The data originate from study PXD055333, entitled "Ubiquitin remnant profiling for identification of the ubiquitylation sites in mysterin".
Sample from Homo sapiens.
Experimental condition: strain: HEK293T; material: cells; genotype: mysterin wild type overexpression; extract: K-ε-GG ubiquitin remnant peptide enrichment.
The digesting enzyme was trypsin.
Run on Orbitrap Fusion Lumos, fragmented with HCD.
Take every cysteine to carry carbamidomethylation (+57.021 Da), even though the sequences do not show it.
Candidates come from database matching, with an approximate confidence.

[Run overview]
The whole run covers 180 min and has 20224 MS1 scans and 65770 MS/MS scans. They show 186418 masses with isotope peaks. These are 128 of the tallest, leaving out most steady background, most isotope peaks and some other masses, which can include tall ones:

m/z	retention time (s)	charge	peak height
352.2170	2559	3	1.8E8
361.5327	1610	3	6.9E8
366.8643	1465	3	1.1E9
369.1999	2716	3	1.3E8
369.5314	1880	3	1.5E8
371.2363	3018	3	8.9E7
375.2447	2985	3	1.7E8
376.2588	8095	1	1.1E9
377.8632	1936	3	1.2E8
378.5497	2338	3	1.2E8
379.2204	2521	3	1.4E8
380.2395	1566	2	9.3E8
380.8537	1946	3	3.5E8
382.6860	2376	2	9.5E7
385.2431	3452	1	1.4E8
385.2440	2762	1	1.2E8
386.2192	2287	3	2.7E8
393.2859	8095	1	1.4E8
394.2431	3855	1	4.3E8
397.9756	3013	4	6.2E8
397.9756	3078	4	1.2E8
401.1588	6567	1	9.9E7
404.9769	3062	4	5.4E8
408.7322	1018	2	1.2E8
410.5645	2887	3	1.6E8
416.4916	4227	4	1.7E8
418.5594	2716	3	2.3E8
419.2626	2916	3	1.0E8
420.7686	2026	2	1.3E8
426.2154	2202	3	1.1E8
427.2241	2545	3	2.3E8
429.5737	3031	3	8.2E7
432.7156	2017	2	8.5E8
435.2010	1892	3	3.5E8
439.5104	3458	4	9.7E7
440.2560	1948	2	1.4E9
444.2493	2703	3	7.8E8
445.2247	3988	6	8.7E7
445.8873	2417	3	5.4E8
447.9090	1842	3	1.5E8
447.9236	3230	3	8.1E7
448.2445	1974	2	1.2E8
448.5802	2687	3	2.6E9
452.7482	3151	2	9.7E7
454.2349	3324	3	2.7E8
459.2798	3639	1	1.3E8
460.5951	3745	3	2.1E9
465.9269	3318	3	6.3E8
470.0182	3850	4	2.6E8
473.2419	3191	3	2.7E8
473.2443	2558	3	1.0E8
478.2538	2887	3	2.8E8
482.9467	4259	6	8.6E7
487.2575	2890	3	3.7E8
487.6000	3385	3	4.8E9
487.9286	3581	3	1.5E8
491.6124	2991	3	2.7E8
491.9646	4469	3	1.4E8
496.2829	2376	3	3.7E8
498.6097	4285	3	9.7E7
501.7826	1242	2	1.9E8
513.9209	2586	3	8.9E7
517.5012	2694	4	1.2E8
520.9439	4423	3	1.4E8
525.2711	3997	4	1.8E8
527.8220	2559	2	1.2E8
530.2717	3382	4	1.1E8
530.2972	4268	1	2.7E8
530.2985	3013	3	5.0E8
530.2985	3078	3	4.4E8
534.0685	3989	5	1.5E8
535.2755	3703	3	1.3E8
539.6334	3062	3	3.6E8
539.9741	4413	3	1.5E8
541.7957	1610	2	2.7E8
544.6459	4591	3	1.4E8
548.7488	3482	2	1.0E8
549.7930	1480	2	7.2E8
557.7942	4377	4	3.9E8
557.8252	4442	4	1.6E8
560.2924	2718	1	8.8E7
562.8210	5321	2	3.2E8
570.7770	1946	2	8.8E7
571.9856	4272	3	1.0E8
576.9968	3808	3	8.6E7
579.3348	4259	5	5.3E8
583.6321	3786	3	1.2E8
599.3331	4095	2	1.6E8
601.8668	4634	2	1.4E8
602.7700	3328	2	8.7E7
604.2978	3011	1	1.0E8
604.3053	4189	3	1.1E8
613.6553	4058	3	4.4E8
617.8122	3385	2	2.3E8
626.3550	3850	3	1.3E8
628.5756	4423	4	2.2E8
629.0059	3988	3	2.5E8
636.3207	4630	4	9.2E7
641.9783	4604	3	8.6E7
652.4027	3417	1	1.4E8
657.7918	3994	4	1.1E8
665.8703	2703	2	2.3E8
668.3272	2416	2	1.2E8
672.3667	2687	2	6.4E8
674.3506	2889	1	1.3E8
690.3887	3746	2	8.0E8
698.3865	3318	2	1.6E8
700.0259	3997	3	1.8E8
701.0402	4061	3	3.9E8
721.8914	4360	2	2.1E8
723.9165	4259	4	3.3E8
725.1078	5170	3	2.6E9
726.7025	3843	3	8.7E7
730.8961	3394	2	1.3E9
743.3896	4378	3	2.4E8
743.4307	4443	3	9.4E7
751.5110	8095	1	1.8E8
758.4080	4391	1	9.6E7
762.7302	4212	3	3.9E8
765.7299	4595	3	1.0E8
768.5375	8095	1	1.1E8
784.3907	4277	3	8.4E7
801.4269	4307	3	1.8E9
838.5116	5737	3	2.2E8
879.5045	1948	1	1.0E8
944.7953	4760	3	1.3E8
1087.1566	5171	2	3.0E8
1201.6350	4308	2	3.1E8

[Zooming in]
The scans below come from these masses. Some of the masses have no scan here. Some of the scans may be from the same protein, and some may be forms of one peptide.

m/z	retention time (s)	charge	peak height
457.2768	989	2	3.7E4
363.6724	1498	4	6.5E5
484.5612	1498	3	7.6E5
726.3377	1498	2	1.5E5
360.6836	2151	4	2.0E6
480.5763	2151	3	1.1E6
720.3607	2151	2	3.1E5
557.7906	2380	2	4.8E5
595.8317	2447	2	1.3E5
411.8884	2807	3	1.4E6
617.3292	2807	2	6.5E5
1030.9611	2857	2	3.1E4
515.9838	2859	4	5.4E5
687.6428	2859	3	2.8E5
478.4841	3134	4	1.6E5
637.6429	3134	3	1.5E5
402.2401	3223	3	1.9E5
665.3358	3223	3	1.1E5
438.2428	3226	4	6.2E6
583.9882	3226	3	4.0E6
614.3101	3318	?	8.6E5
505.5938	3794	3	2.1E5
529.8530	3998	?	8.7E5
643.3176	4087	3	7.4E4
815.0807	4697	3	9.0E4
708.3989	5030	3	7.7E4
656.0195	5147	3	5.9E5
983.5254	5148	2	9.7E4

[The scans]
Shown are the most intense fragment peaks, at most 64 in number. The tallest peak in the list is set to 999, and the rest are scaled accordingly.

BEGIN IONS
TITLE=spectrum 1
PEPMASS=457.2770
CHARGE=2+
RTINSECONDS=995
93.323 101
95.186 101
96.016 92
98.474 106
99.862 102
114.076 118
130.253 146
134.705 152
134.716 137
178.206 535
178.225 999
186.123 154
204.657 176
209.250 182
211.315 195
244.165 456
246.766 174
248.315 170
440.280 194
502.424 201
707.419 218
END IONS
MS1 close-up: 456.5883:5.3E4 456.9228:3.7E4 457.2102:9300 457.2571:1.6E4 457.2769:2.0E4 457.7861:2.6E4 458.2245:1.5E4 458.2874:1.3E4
Peak identities: nothing assigned
Peptide matches: not identified

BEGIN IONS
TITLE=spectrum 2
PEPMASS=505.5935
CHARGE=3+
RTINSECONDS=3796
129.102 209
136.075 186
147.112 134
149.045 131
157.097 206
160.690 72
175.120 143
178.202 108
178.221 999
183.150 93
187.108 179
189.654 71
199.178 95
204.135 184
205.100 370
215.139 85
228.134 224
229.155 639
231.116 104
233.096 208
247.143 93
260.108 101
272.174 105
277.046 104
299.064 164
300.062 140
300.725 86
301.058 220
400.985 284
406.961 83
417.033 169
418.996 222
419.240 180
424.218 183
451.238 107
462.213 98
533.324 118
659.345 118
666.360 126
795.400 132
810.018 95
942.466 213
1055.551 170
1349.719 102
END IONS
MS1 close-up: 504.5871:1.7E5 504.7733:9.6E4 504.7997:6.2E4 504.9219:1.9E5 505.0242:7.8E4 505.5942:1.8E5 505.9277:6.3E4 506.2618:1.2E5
Peak identities:
147.112,y1
204.135,y2
424.218,y4
666.360,y5
795.400,y6
942.466,y7
1055.551,y8
233.096,b2
129.102,y1-H2O
187.108,y2-NH3
205.100,a2
136.075,Y immonium
Peptide matches:
1. TMVQLFEK[GG]GYGK [firm, 99%]

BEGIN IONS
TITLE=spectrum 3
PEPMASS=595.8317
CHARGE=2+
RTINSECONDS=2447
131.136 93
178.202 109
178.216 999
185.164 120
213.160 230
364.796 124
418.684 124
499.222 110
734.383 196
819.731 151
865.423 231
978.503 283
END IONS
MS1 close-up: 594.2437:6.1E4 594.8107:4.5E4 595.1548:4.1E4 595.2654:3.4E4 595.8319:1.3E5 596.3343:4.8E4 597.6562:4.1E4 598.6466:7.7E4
Peak identities:
734.383,y7
865.423,y8
978.503,y9
213.160,b2
185.164,a2
Peptide matches:
1. VLLMGK[GG]SGSGK [fair, 80%]
2. VLLMGKSGSGK[GG] [speculative, 10%]
These differ only in where the modification sits.

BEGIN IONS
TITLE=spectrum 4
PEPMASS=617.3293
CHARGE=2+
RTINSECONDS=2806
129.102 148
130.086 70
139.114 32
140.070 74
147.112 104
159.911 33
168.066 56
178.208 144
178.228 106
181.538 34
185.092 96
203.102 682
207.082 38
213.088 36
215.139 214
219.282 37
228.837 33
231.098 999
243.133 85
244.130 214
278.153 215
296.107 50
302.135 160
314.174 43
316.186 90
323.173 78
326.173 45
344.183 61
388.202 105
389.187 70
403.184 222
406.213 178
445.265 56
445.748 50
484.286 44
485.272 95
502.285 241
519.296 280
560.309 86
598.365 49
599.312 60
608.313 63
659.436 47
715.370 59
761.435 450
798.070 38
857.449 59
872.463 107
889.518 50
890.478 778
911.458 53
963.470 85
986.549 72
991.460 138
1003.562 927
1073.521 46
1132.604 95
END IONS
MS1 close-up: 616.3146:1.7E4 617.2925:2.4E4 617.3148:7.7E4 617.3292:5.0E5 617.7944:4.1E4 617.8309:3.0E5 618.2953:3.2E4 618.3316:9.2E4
Peak identities:
147.112,y1
278.153,y2
406.213,y3
519.296,y4
761.435,y5
890.478,y6
445.748,y6++
1003.562,y7
502.285,y7++
1132.604,y8
231.098,b2
344.183,b3
715.370,b5
129.102,y1-H2O
130.086,y1-NH3
388.202,y3-H2O
389.187,y3-NH3
872.463,y6-H2O
213.088,b2-H2O
326.173,b3-H2O
203.102,a2
316.186,a3
215.139,internal-EI-CO
243.133,internal-EI
484.286,internal-K[GG]LQ
485.272,internal-IEK[GG]
Peptide matches:
1. TEIEK[GG]LQMK [firm, 99%]

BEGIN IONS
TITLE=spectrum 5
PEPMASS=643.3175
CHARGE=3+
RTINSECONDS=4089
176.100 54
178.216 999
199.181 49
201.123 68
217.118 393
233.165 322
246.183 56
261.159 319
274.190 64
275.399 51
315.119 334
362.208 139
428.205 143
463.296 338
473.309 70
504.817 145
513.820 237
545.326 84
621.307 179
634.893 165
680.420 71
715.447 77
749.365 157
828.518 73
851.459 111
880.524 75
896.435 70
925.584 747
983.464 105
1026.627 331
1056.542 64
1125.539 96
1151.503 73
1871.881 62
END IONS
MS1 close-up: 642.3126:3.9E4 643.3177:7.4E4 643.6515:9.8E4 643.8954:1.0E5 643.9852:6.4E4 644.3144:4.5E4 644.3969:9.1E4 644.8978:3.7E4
Peak identities:
274.190,y2
621.307,y5
749.365,y6
896.435,y7
983.464,y8
1125.539,y10
201.123,b2
Peptide matches:
1. LSCSK[GG]LAASFQSMEVR [good, 90%]

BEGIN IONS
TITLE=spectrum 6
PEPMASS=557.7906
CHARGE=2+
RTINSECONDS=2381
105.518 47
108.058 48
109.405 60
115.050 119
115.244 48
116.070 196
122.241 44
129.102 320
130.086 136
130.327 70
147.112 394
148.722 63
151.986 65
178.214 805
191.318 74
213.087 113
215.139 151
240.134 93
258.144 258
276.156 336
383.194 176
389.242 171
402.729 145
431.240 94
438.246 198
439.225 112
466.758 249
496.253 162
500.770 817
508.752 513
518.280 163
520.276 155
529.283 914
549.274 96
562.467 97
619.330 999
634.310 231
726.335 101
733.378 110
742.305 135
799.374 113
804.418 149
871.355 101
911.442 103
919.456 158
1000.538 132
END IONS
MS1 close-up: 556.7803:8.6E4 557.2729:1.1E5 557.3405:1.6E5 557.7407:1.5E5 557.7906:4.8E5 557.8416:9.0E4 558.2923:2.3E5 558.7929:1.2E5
Peak identities:
147.112,y1
276.156,y2
389.242,y3
518.280,y4
619.330,y5
431.240,y6++
466.758,y7++
496.253,b4
726.335,b6
129.102,y1-H2O
130.086,y1-NH3
258.144,y2-H2O
549.274,prec-NH3++
Peptide matches:
1. [Gln->pyro-Glu]-QAAK[GG]TEIEK [firm, 99%]

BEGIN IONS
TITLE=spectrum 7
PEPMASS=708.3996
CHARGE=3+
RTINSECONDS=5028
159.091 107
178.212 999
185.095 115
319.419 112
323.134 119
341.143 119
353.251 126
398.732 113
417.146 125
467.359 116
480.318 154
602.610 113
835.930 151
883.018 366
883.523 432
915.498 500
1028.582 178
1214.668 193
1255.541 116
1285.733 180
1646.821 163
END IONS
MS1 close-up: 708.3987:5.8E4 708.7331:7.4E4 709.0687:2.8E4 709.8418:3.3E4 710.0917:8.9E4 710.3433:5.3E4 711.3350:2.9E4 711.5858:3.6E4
Peak identities:
915.498,y7
1028.582,y8
883.018,y16++
341.143,b3-H2O
480.318,internal-PGLLV
883.523,y16++ isotope
Peptide matches:
1. ETQPGLLVASVLGLQK[GG]NNK [fair, 80%]
2. ETQPGLLVASVLGLQKNNK[GG] [speculative, 10%]
These differ only in where the modification sits.

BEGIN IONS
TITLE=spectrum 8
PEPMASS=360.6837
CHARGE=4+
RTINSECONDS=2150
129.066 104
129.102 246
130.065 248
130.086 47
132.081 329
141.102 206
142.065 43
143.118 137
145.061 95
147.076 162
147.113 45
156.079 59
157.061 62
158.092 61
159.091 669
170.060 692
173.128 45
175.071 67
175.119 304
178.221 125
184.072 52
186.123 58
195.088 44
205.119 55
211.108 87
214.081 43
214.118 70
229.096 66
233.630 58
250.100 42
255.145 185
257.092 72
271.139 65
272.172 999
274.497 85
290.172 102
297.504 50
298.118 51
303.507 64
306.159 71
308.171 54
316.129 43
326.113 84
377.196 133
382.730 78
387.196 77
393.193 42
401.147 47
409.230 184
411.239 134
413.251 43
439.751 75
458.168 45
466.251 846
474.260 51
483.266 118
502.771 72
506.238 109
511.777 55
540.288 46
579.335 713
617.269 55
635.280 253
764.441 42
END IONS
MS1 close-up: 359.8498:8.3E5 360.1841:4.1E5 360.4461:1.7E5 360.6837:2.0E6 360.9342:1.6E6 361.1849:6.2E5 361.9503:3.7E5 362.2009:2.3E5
Peak identities:
175.119,y1
272.172,y2
409.230,y3
205.119,y3++
466.251,y4
233.630,y4++
579.335,y5
290.172,y5++
411.239,y6++
274.497,y6+++
439.751,y7++
483.266,y8++
511.777,y9++
540.288,y10++
158.092,y1-NH3
255.145,y2-NH3
474.260,y8-H2O++
502.771,y9-H2O++
145.061,internal-SG
147.076,internal-SS-CO
157.061,internal-SS-H2O
175.071,internal-SS
195.088,internal-GH
308.171,internal-LGH
387.196,internal-SGK[GG]
413.251,internal-GK[GG]L
159.091,W immonium
Peptide matches:
1. WSSGGSGK[GG]LGHPR [firm, 99%]

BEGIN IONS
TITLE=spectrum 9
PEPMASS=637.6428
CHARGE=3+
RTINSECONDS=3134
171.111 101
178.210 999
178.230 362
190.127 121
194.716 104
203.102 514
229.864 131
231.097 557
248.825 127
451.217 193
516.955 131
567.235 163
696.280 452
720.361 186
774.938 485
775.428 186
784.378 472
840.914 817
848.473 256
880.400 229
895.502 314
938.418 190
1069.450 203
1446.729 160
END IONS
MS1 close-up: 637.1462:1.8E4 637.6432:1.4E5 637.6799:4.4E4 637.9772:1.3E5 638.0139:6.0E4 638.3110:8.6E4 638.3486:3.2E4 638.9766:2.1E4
Compared with scan 4, this peptide measures about 677.26 Da heavier. The peaks in common include scan 4's b2. Shifted by that mass, divided by the ion's charge: scan 4's y6++ to 784.378 (y11++ here), y7++ to 840.914 (y12++ here).
Peak identities:
567.235,y4
696.280,y5
938.418,y6
1069.450,y7
784.378,y11++
840.914,y12++
231.097,b2
203.102,a2
Peptide matches:
1. TEIEKLQMK[GG]EMTCR [good, 90%]

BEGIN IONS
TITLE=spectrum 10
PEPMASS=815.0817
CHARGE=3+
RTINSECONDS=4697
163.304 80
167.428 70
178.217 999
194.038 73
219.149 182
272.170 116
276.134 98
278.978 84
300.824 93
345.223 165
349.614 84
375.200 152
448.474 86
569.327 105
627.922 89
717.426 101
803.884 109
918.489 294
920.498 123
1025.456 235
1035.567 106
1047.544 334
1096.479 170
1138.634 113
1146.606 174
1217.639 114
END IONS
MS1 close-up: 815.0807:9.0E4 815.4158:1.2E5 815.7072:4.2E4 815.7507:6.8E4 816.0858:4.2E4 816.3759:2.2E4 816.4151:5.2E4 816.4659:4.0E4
Peak identities:
345.223,y3
717.426,y7
918.489,y9
1047.544,y10
1146.606,y11
1217.639,y12
375.200,b3
219.149,a2
Peptide matches:
1. VFQVEYAM[Oxidation]K[GG]AVENSSTAIGIR [good, 90%]

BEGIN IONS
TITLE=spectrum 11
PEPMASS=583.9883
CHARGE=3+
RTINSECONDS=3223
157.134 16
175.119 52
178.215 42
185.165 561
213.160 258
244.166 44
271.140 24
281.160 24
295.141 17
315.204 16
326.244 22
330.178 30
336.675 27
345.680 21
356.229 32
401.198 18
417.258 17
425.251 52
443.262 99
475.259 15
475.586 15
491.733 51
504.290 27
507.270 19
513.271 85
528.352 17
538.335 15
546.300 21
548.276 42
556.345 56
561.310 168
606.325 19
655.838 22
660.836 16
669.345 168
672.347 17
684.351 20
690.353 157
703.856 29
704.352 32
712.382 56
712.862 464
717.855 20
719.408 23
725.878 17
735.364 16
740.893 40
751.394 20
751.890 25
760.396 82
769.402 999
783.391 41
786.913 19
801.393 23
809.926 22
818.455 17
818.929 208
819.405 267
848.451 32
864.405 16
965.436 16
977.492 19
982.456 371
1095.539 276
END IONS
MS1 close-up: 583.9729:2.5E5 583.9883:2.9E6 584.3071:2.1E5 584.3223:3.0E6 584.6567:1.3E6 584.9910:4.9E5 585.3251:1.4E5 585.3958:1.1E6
Peak identities:
175.119,y1
417.258,y3
504.290,y4
561.310,y5
281.160,y5++
690.353,y6
345.680,y6++
819.405,y7
982.456,y8
491.733,y8++
1095.539,y9
548.276,y9++
669.345,y10++
712.862,y11++
769.402,y12++
513.271,y12+++
818.929,y13++
213.160,b2
326.244,b3
672.347,y6-H2O
336.675,y6-H2O++
801.393,y7-H2O
401.198,y7-H2O++
965.436,y8-NH3
660.836,y10-NH3++
703.856,y11-H2O++
704.352,y11-NH3++
760.396,y12-H2O++
809.926,y13-H2O++
185.165,a2
330.178,internal-SK[GG]
356.229,internal-K[GG]L
425.251,internal-LSK[GG]-H2O
443.262,internal-LSK[GG]
556.345,internal-LSK[GG]L
606.325,internal-SK[GG]LY
Peptide matches:
1. LVLSK[GG]LYEEGSNKR [firm, 99%]

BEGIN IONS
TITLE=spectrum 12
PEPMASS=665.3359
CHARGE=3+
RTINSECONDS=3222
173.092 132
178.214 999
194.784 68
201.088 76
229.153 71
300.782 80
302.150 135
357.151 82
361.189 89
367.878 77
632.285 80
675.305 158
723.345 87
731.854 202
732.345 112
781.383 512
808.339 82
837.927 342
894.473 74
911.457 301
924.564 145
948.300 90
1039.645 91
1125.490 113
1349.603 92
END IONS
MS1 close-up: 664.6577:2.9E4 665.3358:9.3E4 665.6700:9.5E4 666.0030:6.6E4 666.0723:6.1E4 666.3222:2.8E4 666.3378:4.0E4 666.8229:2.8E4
Peak identities:
1349.603,y9
675.305,y9++
731.854,y10++
781.383,y11++
837.927,y12++
911.457,y13++
173.092,b2
723.345,y10-NH3++
302.150,b3-H2O
Peptide matches:
1. ATFLVISHYQCK[GG]EQR [good, 90%]

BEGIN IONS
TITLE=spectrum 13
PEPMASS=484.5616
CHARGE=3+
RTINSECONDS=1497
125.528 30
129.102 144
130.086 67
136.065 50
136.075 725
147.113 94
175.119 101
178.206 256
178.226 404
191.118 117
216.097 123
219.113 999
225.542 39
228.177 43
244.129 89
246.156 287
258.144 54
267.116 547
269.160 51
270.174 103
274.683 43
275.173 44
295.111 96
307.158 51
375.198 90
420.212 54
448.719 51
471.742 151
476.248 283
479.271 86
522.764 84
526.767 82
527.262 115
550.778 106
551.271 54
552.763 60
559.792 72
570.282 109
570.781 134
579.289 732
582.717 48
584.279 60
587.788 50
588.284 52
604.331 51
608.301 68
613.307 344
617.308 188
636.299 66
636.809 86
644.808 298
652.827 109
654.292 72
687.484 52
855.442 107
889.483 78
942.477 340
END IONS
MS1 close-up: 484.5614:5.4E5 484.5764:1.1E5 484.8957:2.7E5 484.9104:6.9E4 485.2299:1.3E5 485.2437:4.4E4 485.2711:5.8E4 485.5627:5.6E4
Peak identities:
175.119,y1
246.156,y2
375.198,y3
476.248,y4
613.307,y5
307.158,y5++
855.442,y6
942.477,y7
471.742,y7++
579.289,y9++
644.808,y10++
295.111,b2
526.767,y8-H2O++
527.262,y8-NH3++
570.282,y9-H2O++
570.781,y9-NH3++
636.299,y10-NH3++
267.116,a2
216.097,internal-SQ
136.075,Y immonium
Peptide matches:
1. YMSQSK[GG]HTEAR [firm, 99%]

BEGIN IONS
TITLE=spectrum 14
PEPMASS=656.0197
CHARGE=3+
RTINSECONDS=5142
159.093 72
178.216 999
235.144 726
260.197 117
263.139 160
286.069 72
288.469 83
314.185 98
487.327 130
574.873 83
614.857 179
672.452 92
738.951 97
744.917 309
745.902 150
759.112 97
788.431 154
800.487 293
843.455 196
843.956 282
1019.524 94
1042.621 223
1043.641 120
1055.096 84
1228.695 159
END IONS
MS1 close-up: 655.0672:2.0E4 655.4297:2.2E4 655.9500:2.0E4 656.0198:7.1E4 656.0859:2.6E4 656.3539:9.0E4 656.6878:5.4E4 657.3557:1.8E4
Peak identities:
260.197,y2
487.327,y4
800.487,y7
1042.621,y8
1228.695,y9
614.857,y9++
744.917,y11++
788.431,y12++
263.139,b2
843.455,y13-H2O++
843.956,y13-NH3++
235.144,a2
159.093,W immonium
Peptide matches:
1. YVQSPYWK[GG]EALNILK [firm, 99%]

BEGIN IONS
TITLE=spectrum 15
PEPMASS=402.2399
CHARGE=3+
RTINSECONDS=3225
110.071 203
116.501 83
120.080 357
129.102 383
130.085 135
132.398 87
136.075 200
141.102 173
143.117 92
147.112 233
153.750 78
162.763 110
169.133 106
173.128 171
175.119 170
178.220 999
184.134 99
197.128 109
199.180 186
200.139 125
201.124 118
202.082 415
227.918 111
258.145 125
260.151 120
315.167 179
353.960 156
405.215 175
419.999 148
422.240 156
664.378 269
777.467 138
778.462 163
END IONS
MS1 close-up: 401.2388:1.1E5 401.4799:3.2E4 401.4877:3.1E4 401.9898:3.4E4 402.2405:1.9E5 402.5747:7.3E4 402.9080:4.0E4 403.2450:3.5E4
Peak identities:
147.112,y1
422.240,y3
664.378,y4
777.467,y5
201.124,b2
315.167,b3
129.102,y1-H2O
130.085,y1-NH3
405.215,y3-NH3
173.128,a2
120.080,F immonium
Peptide matches:
1. ISNIIK[GG]QFK [firm, 99%]

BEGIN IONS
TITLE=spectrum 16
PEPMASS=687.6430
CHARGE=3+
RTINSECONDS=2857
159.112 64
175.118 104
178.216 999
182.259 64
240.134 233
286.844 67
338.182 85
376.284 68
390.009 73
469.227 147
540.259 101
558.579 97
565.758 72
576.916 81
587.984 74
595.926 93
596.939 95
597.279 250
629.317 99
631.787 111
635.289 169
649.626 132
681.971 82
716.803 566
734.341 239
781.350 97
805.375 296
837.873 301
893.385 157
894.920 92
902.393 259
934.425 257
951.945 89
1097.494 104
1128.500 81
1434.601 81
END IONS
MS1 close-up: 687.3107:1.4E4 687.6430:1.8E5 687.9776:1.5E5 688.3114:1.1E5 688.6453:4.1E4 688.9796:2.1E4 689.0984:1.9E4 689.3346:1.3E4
Peak identities:
175.118,y1
338.182,y2
469.227,y3
597.279,y4
734.341,y5
805.375,y6
934.425,y7
1097.494,y8
716.803,y11++
837.873,y12++
902.393,y13++
629.317,b5
893.385,y13-H2O++
240.134,b3-H2O
681.971,prec-NH3+++
Peptide matches:
1. ASVEK[GG]GDYYEAHQMYR [firm, 99%]

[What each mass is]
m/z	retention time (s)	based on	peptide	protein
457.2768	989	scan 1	no label	-
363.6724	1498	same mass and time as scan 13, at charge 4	YMSQSK[GG]HTEAR	GET4
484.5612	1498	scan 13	YMSQSK[GG]HTEAR	GET4
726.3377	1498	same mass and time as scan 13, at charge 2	YMSQSK[GG]HTEAR	GET4
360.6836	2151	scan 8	WSSGGSGK[GG]LGHPR	GET4
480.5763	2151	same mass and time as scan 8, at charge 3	WSSGGSGK[GG]LGHPR	GET4
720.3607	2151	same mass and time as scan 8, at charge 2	WSSGGSGK[GG]LGHPR	GET4
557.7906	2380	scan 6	[Gln->pyro-Glu]-QAAK[GG]TEIEK	PSMA3
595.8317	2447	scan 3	VLLMGK[GG]SGSGK (site uncertain)	RRAGA (or a close relative)
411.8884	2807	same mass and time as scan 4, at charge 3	TEIEK[GG]LQMK	PSMA3
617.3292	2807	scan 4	TEIEK[GG]LQMK	PSMA3
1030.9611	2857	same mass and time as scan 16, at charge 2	ASVEK[GG]GDYYEAHQMYR	GET4
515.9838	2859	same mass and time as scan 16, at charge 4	ASVEK[GG]GDYYEAHQMYR	GET4
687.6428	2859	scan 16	ASVEK[GG]GDYYEAHQMYR	GET4
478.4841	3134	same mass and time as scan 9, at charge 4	TEIEKLQMK[GG]EMTCR	PSMA3
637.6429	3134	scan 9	TEIEKLQMK[GG]EMTCR	PSMA3
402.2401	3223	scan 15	ISNIIK[GG]QFK	RRAGA (or a close relative)
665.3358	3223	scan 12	ATFLVISHYQCK[GG]EQR	RRAGA (or a close relative)
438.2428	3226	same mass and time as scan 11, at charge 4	LVLSK[GG]LYEEGSNKR	PSMA3
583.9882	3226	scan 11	LVLSK[GG]LYEEGSNKR	PSMA3
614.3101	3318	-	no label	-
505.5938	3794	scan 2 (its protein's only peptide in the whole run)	TMVQLFEK[GG]GYGK	SRPRA (rests on one peptide)
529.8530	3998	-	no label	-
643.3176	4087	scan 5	LSCSK[GG]LAASFQSMEVR	RRAGA (or a close relative)
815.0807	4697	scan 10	VFQVEYAM[Oxidation]K[GG]AVENSSTAIGIR	PSMA3
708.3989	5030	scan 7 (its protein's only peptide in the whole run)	ETQPGLLVASVLGLQK[GG]NNK (site uncertain)	HPS3 (rests on one peptide)
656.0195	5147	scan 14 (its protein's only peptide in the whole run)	YVQSPYWK[GG]EALNILK	FRYL (rests on one peptide)
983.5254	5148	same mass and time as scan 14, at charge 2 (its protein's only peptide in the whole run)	YVQSPYWK[GG]EALNILK	FRYL (rests on one peptide)

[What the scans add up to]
- Scans 3, 5, 12 and 15: 4 peptides of Ras-related GTP-binding protein A (RRAGA, Q7L523). These scans cover residues 10-20, 209-223 and 231-255 of its 313 residues. Each could also come from a close relative.
- Scans 4, 6, 9, 10 and 11: 5 peptides of Proteasome subunit alpha type-3 (PSMA3, P25788). These scans cover residues 21-41, 53-66 and 171-188 of its 255 residues.
- Scans 8, 13 and 16: 3 peptides of Golgi to ER traffic protein 4 homolog (GET4, Q7L5D6). These scans cover residues 32-47, 53-63 and 132-144 of its 327 residues.